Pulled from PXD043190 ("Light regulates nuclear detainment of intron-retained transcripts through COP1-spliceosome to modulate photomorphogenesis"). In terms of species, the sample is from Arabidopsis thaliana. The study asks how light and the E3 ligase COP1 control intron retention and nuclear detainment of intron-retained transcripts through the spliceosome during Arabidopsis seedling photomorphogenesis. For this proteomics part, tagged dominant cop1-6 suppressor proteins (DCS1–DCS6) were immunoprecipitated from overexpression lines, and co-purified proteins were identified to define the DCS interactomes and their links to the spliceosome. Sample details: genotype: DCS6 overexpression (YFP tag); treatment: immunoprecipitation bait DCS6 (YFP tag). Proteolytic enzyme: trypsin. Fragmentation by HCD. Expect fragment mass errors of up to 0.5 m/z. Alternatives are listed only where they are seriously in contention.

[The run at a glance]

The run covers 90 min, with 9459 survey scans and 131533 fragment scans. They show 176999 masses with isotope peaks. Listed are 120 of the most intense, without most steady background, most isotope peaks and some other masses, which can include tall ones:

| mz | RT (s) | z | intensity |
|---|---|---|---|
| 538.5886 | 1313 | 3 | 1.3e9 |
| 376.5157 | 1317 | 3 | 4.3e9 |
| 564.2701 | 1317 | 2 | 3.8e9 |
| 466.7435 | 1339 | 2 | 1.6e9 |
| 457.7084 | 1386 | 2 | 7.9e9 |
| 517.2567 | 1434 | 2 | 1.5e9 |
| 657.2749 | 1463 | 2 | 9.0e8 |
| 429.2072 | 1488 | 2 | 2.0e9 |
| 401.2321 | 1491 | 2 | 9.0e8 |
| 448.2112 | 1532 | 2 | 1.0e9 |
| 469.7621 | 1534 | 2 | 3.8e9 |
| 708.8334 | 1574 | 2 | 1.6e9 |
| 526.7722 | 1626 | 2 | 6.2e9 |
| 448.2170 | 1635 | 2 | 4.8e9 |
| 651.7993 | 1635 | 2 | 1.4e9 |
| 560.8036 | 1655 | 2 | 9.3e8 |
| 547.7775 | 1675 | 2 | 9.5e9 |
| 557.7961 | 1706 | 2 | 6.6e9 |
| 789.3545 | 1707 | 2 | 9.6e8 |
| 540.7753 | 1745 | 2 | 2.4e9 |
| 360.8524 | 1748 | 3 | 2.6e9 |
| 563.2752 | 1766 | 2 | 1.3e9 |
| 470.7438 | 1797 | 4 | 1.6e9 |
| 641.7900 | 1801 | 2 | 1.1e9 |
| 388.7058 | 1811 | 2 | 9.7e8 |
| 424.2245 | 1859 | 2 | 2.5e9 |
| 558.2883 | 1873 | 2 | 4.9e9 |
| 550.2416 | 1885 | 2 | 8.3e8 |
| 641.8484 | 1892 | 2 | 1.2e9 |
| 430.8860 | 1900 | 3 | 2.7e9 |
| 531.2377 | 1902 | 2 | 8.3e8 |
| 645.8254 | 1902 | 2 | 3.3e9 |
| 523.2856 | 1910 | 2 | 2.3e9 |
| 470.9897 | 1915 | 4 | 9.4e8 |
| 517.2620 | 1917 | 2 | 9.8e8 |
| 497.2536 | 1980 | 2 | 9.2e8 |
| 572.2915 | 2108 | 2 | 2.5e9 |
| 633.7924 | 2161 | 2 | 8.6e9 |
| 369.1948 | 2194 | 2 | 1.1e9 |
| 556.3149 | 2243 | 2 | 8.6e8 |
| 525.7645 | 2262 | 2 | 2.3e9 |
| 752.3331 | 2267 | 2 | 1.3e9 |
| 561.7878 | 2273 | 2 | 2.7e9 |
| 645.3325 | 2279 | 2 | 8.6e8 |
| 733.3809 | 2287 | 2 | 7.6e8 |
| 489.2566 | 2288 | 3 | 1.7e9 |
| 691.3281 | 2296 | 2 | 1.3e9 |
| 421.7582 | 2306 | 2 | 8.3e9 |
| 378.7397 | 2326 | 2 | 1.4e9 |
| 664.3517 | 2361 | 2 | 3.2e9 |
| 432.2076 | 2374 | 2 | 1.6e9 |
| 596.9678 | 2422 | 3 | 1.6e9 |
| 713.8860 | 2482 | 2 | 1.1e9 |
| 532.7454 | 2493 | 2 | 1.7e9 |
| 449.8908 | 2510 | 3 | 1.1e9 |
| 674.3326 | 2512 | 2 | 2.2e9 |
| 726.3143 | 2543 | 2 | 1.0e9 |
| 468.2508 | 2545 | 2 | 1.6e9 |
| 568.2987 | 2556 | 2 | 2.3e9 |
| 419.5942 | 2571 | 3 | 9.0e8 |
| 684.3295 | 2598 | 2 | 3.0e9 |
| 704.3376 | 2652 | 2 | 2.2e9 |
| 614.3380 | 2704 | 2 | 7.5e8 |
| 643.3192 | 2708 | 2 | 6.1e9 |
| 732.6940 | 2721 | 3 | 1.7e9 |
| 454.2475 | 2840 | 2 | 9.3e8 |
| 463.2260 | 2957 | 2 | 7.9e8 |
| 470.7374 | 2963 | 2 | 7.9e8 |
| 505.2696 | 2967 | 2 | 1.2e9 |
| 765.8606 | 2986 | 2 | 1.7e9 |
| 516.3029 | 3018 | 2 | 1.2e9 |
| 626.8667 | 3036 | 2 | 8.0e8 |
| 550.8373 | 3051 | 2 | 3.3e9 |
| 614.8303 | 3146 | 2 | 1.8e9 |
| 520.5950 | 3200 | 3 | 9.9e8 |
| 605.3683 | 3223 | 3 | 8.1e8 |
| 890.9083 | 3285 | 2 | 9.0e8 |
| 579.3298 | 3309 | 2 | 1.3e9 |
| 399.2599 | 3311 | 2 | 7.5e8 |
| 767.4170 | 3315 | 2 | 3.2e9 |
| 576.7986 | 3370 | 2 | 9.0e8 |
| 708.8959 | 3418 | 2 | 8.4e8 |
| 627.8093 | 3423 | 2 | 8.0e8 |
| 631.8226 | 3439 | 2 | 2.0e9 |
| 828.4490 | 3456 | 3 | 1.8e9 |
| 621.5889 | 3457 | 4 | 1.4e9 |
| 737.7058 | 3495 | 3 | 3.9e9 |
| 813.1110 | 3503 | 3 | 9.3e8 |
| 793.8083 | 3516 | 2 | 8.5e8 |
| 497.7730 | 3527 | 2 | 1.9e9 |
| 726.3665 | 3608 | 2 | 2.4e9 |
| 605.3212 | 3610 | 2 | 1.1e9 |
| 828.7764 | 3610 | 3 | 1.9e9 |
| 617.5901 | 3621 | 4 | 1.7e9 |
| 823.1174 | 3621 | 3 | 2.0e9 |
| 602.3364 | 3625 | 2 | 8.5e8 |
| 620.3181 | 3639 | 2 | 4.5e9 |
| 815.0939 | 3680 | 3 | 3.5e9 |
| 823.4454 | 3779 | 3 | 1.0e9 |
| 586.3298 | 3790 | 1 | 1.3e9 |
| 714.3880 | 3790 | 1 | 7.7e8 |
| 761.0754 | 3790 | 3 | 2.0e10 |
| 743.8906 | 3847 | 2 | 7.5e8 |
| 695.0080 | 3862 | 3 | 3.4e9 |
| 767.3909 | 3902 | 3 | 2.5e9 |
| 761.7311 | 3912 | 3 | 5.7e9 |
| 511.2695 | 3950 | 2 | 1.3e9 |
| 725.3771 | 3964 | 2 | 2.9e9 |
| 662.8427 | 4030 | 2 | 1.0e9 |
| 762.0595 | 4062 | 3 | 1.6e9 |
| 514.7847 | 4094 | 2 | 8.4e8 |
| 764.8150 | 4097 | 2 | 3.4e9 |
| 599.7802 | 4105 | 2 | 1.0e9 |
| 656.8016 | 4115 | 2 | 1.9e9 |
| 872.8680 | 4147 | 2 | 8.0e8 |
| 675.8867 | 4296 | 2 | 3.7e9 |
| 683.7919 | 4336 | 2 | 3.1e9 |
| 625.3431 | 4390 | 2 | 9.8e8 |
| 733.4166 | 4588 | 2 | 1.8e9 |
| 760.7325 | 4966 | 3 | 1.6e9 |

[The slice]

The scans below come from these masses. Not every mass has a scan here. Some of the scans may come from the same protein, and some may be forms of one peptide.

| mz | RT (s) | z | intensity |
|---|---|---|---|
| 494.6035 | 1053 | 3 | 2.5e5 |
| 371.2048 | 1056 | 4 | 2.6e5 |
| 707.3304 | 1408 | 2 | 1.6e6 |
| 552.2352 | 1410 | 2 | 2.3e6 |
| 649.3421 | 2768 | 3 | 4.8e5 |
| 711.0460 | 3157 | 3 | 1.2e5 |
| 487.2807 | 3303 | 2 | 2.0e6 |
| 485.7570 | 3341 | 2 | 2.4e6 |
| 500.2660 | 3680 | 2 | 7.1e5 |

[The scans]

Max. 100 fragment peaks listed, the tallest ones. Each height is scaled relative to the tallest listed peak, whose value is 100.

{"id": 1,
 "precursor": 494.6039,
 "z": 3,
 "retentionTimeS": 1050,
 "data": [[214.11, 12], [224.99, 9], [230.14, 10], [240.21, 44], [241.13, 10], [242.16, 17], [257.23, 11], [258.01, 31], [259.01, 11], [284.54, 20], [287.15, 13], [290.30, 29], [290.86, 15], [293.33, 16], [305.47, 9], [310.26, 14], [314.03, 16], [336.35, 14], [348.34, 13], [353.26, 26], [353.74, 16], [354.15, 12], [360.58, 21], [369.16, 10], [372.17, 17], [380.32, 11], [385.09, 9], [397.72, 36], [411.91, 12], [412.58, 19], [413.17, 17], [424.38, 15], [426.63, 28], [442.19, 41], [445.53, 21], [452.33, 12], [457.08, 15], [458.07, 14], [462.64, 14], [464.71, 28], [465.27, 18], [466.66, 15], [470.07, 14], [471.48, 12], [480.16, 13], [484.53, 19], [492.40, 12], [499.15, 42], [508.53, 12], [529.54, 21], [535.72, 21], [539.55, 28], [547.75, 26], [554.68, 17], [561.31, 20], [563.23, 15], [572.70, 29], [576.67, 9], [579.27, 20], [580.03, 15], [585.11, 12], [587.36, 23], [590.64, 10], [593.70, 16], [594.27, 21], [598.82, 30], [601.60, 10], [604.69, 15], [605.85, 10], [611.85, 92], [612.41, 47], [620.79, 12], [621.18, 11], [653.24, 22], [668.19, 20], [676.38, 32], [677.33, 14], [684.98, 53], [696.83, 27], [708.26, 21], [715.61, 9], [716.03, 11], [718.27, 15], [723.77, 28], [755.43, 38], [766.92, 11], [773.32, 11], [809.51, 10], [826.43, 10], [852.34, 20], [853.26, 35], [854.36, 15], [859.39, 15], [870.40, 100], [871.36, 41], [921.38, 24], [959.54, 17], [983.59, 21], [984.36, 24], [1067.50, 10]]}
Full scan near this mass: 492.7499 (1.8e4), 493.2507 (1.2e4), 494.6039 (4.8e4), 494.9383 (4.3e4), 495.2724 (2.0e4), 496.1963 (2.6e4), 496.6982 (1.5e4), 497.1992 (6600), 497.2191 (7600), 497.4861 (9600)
Sequence: IKEQLPGHHGTHK [0.99]
Source protein: Dehydrin Xero 2 (XERO2, P42758)
Annotation:
* 385.09 = y3+
* 442.19 = y4+
* 579.27 = y5+
* 773.32 = y7+
* 870.40 = y8+
* 983.59 = y9+
* 492.40 = y9++
* 620.79 = y11++
* 684.98 = y12++
* 242.16 = b2+
* 499.15 = b4+
* 612.41 = b5+
* 452.33 = b8++
* 214.11 = a2+
* 871.36 = y8+ isotope

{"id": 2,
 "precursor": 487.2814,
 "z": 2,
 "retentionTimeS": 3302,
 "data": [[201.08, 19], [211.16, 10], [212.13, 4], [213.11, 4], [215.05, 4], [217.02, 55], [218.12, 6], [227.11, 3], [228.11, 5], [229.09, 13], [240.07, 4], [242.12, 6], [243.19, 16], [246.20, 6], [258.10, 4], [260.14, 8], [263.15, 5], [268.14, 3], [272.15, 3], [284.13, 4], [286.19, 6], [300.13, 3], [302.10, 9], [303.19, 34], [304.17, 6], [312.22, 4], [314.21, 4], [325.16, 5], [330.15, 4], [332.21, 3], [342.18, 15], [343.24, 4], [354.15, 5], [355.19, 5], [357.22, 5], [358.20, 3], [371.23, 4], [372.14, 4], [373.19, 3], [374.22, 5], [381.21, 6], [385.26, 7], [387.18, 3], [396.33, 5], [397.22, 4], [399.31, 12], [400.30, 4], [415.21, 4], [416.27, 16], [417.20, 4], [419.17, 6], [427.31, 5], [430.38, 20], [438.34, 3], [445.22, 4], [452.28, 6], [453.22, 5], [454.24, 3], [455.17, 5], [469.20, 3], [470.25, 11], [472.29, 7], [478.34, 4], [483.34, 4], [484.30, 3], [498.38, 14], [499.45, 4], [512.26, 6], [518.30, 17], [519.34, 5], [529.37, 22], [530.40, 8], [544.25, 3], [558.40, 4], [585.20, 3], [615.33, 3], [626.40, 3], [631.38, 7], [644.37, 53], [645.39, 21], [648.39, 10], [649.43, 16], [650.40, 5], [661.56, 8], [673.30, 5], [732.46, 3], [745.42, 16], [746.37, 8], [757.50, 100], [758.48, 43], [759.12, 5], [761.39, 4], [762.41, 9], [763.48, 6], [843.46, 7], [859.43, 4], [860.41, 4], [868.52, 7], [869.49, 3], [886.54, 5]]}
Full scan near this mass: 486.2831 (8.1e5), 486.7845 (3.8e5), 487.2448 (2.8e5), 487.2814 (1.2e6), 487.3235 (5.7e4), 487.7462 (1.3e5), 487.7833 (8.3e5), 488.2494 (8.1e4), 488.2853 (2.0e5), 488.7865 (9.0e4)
Sequence: SELDLIGVK [0.99]
Source protein: IAA-amino acid hydrolase ILR1-like 1 (ILL1, P54969)
Annotation:
* 246.20 = y2+
* 303.19 = y3+
* 416.27 = y4+
* 529.37 = y5+
* 644.37 = y6+
* 757.50 = y7+
* 886.54 = y8+
* 217.02 = b2+
* 330.15 = b3+
* 445.22 = b4+
* 229.09 = y2-NH3+
* 286.19 = y3-NH3+
* 399.31 = y4-NH3+
* 626.40 = y6-H2O+
* 868.52 = y8-H2O+
* 312.22 = b3-H2O+
* 302.10 = a3+
* 400.30 = y4-NH3+ isotope
* 530.40 = y5+ isotope
* 645.39 = y6+ isotope
* 758.48 = y7+ isotope

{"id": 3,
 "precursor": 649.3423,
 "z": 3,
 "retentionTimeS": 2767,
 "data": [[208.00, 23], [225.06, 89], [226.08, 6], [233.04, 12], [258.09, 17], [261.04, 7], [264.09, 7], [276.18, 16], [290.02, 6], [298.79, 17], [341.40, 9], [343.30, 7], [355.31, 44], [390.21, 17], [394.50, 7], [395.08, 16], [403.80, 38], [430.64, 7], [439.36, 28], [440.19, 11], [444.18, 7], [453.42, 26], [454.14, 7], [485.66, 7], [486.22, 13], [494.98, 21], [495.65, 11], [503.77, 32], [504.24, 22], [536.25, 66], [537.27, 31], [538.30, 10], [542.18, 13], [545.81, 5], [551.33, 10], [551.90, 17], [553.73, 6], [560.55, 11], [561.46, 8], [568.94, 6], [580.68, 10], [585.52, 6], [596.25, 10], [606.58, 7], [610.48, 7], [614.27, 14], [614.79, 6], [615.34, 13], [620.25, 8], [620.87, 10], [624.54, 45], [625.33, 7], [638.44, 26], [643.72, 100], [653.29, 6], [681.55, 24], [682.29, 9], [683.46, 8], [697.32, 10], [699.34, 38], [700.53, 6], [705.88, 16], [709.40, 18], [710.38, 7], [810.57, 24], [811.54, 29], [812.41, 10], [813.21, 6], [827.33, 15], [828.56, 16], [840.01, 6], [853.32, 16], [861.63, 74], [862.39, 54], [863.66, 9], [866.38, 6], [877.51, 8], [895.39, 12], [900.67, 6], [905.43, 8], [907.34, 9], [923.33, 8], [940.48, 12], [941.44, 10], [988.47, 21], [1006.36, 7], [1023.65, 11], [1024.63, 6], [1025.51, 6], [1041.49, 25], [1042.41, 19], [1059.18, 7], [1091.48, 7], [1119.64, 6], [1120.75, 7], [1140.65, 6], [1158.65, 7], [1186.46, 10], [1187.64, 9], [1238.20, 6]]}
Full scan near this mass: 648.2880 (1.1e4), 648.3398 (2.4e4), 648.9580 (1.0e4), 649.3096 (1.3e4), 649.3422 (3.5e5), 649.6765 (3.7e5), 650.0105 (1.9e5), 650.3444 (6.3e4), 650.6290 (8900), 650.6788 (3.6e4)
Sequence: SHTNRLPVTIQYPYEK [0.99]
Source protein: NAD(P)H-quinone oxidoreductase subunit I, chloroplastic (ndhI, P56755)
Annotation:
* 276.18 = y2+
* 536.25 = y4+
* 699.34 = y5+
* 827.33 = y6+
* 940.48 = y7+
* 1041.49 = y8+
* 1140.65 = y9+
* 861.63 = y14++
* 225.06 = b2+
* 596.25 = b5+
* 298.79 = b5++
* 709.40 = b6+
* 355.31 = b6++
* 403.80 = b7++
* 905.43 = b8+
* 453.42 = b8++
* 503.77 = b9++
* 1119.64 = b10+
* 560.55 = b10++
* 624.54 = b11++
* 705.88 = b12++
* 900.67 = b15++
* 258.09 = y2-H2O+
* 682.29 = y5-NH3+
* 494.98 = b9-H2O++
* 551.33 = b10-H2O++
* 643.72 = precursor-H2O+++
* 537.27 = y4+ isotope
* 700.53 = y5+ isotope
* 710.38 = b6+ isotope
* 1042.41 = y8+ isotope

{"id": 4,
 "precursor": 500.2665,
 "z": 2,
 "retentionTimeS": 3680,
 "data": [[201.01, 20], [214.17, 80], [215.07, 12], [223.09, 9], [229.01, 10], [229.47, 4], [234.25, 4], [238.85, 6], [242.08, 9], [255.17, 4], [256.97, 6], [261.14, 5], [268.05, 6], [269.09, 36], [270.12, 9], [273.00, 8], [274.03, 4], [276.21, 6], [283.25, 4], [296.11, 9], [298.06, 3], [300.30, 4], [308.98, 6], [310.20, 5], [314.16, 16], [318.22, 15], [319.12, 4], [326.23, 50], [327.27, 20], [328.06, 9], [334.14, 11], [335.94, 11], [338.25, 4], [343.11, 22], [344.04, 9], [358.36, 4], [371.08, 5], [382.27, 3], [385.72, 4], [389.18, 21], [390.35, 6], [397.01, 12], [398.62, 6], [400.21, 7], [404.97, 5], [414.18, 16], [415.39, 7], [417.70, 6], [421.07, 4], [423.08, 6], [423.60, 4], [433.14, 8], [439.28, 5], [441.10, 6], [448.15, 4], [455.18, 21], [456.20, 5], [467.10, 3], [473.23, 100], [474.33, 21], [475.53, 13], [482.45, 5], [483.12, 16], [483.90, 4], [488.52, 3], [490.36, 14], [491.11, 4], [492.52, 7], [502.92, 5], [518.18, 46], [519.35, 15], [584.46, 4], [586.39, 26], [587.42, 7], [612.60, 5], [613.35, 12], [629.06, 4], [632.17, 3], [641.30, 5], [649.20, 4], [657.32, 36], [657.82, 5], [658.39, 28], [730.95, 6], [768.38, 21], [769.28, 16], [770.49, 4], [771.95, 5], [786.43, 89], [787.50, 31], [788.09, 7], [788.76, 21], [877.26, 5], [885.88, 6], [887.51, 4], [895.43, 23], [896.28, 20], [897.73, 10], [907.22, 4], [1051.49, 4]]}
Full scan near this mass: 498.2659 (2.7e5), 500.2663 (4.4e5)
Sequence: NVEAIFGIH [0.99]
Source protein: IAA-amino acid hydrolase ILR1-like 1 (ILL1, P54969) (or a close relative)
Annotation:
* 269.09 = y2+
* 326.23 = y3+
* 473.23 = y4+
* 586.39 = y5+
* 657.32 = y6+
* 786.43 = y7+
* 214.17 = b2+
* 343.11 = b3+
* 414.18 = b4+
* 455.18 = y4-H2O+
* 768.38 = y7-H2O+
* 456.20 = y4-H2O+ isotope
* 474.33 = y4+ isotope
* 587.42 = y5+ isotope
* 787.50 = y7+ isotope

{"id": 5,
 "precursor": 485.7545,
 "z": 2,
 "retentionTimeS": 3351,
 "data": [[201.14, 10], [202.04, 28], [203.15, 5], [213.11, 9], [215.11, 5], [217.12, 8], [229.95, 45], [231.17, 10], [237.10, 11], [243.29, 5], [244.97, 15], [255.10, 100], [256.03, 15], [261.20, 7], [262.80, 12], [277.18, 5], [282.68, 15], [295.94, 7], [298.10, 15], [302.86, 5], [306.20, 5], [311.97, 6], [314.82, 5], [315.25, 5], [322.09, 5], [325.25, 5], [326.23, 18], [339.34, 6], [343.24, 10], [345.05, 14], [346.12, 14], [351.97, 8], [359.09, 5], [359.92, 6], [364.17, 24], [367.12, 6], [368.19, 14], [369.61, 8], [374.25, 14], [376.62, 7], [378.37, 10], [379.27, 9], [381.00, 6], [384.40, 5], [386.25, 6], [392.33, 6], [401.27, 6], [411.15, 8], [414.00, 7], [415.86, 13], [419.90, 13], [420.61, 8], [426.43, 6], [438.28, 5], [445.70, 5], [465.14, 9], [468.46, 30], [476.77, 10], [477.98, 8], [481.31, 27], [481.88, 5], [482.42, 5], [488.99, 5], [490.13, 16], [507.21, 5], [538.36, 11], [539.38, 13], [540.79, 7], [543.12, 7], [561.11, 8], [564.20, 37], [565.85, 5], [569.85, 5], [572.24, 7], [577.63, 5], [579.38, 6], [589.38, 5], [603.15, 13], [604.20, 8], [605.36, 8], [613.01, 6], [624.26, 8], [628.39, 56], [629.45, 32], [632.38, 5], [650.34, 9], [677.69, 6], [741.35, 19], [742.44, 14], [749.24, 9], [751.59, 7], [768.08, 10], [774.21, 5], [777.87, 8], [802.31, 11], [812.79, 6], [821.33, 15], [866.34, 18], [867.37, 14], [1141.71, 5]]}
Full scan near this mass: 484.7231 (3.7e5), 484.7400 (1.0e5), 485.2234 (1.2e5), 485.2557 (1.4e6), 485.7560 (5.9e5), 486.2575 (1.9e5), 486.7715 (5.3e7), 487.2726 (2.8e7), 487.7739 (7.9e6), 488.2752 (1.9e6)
Sequence: NDIM(+15.99)LIHV [0.98]
Source protein: ATP synthase protein YMF19 (YMF19, P93303)
Annotation:
* 255.10 = y2+
* 368.19 = y3+
* 481.31 = y4+
* 628.39 = y5+
* 741.35 = y6+
* 229.95 = b2+
* 343.24 = b3+
* 490.13 = b4+
* 603.15 = b5+
* 237.10 = y2-H2O+
* 325.25 = b3-H2O+
* 202.04 = a2+
* 476.77 = precursor-H2O++

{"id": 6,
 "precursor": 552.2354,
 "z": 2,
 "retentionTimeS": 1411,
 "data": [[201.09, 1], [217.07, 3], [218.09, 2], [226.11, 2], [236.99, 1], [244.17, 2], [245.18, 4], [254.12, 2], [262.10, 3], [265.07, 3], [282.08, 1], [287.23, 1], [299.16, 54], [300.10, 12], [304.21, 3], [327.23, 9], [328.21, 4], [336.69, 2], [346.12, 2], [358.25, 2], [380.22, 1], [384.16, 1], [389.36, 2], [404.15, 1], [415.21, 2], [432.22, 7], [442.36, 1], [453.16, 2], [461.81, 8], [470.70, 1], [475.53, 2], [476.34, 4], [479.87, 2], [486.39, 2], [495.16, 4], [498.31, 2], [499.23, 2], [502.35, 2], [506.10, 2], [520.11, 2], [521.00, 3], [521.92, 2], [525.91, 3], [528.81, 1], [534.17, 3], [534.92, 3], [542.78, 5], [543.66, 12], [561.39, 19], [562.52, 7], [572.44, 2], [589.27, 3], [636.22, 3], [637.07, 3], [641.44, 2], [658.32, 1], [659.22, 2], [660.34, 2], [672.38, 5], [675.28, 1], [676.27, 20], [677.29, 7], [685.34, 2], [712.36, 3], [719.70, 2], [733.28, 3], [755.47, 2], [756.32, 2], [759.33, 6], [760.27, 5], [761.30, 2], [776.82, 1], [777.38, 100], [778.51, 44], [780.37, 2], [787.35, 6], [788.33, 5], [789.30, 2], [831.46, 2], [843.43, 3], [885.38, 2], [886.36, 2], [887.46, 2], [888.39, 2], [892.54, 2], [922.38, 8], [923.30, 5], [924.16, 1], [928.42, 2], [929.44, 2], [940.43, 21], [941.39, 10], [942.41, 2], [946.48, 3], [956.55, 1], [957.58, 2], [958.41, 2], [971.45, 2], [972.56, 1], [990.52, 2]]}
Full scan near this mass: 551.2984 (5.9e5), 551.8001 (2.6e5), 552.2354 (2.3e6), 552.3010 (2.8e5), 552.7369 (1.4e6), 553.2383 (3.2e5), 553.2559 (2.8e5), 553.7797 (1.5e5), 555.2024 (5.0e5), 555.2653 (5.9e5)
Sequence: YYTDEQER [0.99]
Source protein: Peptide methionine sulfoxide reductase A4, chloroplastic (MSR4, P54150)
Annotation:
* 304.21 = y2+
* 432.22 = y3+
* 561.39 = y4+
* 676.27 = y5+
* 777.38 = y6+
* 940.43 = y7+
* 327.23 = b2+
* 672.38 = b5+
* 759.33 = y6-H2O+
* 922.38 = y7-H2O+
* 461.81 = y7-H2O++
* 299.16 = a2+
* 562.52 = y4+ isotope
* 677.29 = y5+ isotope
* 778.51 = y6+ isotope
* 923.30 = y7-H2O+ isotope
* 941.39 = y7+ isotope

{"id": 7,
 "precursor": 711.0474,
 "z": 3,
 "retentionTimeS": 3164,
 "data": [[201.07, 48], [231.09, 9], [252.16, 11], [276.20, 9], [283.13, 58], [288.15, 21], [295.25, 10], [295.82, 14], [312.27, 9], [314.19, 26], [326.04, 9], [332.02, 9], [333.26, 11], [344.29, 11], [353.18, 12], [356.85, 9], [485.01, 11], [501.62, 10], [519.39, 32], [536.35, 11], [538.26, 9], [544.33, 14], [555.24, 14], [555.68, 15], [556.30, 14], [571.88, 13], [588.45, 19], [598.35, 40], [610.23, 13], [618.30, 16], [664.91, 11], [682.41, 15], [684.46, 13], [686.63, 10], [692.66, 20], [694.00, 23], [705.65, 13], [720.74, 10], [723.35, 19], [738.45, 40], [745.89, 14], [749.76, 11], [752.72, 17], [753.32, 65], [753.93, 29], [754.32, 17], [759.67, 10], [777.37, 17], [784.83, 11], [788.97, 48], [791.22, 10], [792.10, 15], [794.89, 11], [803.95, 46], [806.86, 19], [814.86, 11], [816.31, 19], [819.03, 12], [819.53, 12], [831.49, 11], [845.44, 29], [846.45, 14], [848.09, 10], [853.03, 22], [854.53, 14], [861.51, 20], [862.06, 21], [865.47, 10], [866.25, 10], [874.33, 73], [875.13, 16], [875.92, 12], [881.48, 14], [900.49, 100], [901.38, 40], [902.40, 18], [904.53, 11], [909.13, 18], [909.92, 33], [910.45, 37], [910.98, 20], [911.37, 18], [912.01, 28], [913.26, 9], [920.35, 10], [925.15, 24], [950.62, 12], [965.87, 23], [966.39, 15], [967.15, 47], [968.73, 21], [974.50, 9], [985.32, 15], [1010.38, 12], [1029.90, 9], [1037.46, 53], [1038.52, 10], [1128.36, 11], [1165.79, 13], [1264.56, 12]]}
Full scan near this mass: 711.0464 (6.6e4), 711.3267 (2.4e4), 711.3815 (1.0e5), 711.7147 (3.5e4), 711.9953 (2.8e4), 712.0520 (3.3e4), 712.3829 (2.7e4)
Sequence: SILAGNAPELQHPNSNSILR [0.99]
Source protein: Protein EIN4 (EIN4, Q9ZTP3)
Annotation:
* 288.15 = y2+
* 900.49 = y8+
* 1037.46 = y9+
* 519.39 = y9++
* 753.32 = y13++
* 845.44 = y15++
* 874.33 = y16++
* 909.92 = y17++
* 965.87 = y18++
* 201.07 = b2+
* 314.19 = b3+
* 556.30 = b6+
* 664.91 = b13++
* 538.26 = b6-H2O+
* 610.23 = b7-NH3+
* 901.38 = y8+ isotope
* 1038.52 = y9+ isotope

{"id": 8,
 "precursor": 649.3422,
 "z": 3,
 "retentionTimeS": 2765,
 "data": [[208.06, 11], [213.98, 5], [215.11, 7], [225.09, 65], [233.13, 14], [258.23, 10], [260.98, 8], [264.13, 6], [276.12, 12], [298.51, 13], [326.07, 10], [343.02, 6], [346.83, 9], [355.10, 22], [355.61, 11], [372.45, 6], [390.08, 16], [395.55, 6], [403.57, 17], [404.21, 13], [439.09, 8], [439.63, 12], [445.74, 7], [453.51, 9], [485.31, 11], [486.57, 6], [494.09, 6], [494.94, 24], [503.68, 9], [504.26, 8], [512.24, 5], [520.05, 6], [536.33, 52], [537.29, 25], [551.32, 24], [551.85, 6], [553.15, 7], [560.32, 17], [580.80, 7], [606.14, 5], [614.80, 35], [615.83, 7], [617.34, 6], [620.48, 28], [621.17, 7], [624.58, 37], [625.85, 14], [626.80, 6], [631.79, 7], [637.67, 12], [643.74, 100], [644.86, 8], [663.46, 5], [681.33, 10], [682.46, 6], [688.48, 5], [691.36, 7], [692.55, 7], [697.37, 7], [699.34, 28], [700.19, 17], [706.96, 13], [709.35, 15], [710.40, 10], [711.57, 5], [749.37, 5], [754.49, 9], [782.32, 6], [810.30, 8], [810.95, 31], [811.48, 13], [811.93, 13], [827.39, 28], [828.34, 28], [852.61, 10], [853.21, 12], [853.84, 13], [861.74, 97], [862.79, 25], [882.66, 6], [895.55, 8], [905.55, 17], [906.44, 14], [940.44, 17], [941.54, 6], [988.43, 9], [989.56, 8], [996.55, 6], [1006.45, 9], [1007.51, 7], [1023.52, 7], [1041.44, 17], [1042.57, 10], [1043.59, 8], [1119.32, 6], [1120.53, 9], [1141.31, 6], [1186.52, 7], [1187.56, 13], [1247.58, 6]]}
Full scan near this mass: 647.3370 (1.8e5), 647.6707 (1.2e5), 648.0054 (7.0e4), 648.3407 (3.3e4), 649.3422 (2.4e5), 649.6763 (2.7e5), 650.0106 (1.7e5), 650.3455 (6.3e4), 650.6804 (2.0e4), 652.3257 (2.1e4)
The same precursor as scan 3 and at about the same time. Shared peaks include that scan's b11++, y2+, y4+, y5+, y6+, y7+, y8+ and y14++.
Sequence: SHTNRLPVTIQYPYEK [0.99]
Source protein: NAD(P)H-quinone oxidoreductase subunit I, chloroplastic (ndhI, P56755)
Annotation:
* 276.12 = y2+
* 536.33 = y4+
* 699.34 = y5+
* 827.39 = y6+
* 940.44 = y7+
* 1041.44 = y8+
* 810.95 = y13++
* 861.74 = y14++
* 620.48 = y15+++
* 225.09 = b2+
* 326.07 = b3+
* 709.35 = b6+
* 355.10 = b6++
* 905.55 = b8+
* 453.51 = b8++
* 1006.45 = b9+
* 560.32 = b10++
* 1247.58 = b11+
* 624.58 = b11++
* 1023.52 = y8-H2O+
* 852.61 = y14-H2O++
* 691.36 = b6-H2O+
* 494.94 = b9-H2O++
* 551.32 = b10-H2O++
* 681.33 = y5-H2O+ or a6+
* 537.29 = y4+ isotope
* 941.54 = y7+ isotope
* 1007.51 = b9+ isotope
* 1042.57 = y8+ isotope

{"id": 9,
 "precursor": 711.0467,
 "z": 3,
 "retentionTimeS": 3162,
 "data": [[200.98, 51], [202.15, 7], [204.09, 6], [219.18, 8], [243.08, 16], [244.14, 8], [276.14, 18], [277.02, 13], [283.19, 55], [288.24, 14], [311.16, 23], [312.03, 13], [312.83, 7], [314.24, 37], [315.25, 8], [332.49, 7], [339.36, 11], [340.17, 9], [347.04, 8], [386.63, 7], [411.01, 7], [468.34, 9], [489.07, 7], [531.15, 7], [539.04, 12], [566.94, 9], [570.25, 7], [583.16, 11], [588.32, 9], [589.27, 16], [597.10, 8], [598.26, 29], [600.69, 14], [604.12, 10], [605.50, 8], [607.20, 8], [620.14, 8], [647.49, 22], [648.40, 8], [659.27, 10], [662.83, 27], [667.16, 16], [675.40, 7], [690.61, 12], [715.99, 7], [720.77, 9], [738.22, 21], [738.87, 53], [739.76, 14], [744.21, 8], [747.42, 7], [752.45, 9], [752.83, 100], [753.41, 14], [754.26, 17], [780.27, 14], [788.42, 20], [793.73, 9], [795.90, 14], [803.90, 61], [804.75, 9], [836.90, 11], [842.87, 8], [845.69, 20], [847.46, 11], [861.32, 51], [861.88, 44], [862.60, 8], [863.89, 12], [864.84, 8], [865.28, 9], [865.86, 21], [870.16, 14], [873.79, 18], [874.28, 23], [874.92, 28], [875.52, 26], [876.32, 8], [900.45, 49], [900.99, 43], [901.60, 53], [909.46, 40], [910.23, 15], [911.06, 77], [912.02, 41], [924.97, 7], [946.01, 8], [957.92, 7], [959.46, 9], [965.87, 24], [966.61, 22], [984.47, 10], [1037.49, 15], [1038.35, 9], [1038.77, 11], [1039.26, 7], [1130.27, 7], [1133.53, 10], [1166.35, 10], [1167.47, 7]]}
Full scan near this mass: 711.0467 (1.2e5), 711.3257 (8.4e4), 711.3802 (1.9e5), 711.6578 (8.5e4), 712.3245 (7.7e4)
The same precursor as scan 7 and at about the same time. The peaks in common include that scan's b3+, y2+, y8+, y9+, y13++, y15++, y16++ and y17++.
Sequence: SILAGNAPELQHPNSNSILR [0.99]
Source protein: Protein EIN4 (EIN4, Q9ZTP3)
Annotation:
* 288.24 = y2+
* 900.45 = y8+
* 1037.49 = y9+
* 752.83 = y13++
* 788.42 = y14++
* 845.69 = y15++
* 874.28 = y16++
* 909.46 = y17++
* 200.98 = b2+
* 314.24 = b3+
* 966.61 = b10+
* 583.16 = y16+++ or y10++
* 1038.35 = y9+ isotope

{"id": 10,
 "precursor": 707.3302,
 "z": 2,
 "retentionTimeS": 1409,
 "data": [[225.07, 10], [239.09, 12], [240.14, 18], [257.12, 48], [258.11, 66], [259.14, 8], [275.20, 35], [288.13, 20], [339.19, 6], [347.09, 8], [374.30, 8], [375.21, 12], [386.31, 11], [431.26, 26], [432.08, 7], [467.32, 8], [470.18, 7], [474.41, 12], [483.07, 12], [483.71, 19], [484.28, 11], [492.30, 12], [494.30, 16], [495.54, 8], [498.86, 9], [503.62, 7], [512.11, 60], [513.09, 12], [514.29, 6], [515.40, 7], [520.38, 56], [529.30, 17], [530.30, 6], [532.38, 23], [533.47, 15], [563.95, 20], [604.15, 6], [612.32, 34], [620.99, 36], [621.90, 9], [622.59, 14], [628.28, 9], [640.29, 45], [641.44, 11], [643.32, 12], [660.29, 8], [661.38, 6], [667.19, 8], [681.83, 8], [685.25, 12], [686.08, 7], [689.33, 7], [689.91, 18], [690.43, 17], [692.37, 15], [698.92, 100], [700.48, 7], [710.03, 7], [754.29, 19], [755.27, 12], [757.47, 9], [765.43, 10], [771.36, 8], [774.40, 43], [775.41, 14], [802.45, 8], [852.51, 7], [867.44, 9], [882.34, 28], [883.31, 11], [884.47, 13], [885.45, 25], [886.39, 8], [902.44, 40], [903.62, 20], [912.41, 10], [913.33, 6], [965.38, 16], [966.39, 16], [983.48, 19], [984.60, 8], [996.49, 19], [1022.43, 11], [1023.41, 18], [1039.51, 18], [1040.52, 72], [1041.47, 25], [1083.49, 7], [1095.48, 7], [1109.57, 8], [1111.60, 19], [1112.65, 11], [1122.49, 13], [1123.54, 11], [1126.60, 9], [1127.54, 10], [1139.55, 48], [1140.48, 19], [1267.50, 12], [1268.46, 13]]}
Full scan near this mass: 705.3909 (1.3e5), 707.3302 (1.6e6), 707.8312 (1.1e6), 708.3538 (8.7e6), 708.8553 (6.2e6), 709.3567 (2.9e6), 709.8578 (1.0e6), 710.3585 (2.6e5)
Sequence: (+42.01)-MNSHQNQTGVQK [0.99]
Source protein: Dehydrin Xero 2 (XERO2, P42758)
Annotation:
* 275.20 = y2+
* 374.30 = y3+
* 431.26 = y4+
* 532.38 = y5+
* 660.29 = y6+
* 774.40 = y7+
* 902.44 = y8+
* 1039.51 = y9+
* 520.38 = y9++
* 1126.60 = y10+
* 563.95 = y10++
* 620.99 = y11++
* 288.13 = b2+
* 375.21 = b3+
* 512.11 = b4+
* 640.29 = b5+
* 754.29 = b6+
* 882.34 = b7+
* 983.48 = b8+
* 1040.52 = b9+
* 1139.55 = b10+
* 1267.50 = b11+
* 257.12 = y2-H2O+
* 515.40 = y5-NH3+
* 884.47 = y8-H2O+
* 885.45 = y8-NH3+
* 1109.57 = y10-NH3+
* 494.30 = b4-H2O+
* 965.38 = b8-H2O+
* 966.39 = b8-NH3+
* 1022.43 = b9-H2O+
* 1023.41 = b9-NH3+
* 1122.49 = b10-NH3+
* 347.09 = a3+
* 612.32 = a5+
* 432.08 = y4+ isotope
* 513.09 = b4+ isotope
* 641.44 = b5+ isotope
* 755.27 = b6+ isotope
* 775.41 = y7+ isotope
* 883.31 = b7+ isotope
* 886.39 = y8-NH3+ isotope
* 903.62 = y8+ isotope
* 984.60 = b8+ isotope
* 1041.47 = b9+ isotope
* 1123.54 = b10-NH3+ isotope
* 1140.48 = b10+ isotope

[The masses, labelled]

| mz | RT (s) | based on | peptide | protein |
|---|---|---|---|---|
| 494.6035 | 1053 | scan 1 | IKEQLPGHHGTHK | XERO2 |
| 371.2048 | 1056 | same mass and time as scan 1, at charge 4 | IKEQLPGHHGTHK | XERO2 |
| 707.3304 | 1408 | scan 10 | (+42.01)-MNSHQNQTGVQK | XERO2 |
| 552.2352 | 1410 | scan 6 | YYTDEQER | MSR4 |
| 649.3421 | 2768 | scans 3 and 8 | SHTNRLPVTIQYPYEK | ndhI |
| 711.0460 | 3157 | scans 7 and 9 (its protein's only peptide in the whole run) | SILAGNAPELQHPNSNSILR | EIN4 (rests on one peptide) |
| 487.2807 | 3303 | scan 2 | SELDLIGVK | ILL1 |
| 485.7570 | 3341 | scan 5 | NDIM(+15.99)LIHV | YMF19 |
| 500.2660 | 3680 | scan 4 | NVEAIFGIH | ILL1 (or a close relative) |

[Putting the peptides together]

- Scans 1 and 10: 2 peptides of Dehydrin Xero 2 (XERO2, P42758). These scans cover residues 1-12 and 148-160 of its 193 residues.
- Scans 2 and 4: 2 peptides of IAA-amino acid hydrolase ILR1-like 1 (ILL1, P54969). These scans cover residues 76-84 and 188-196 of its 438 residues. 1 of the peptides could also come from a close relative.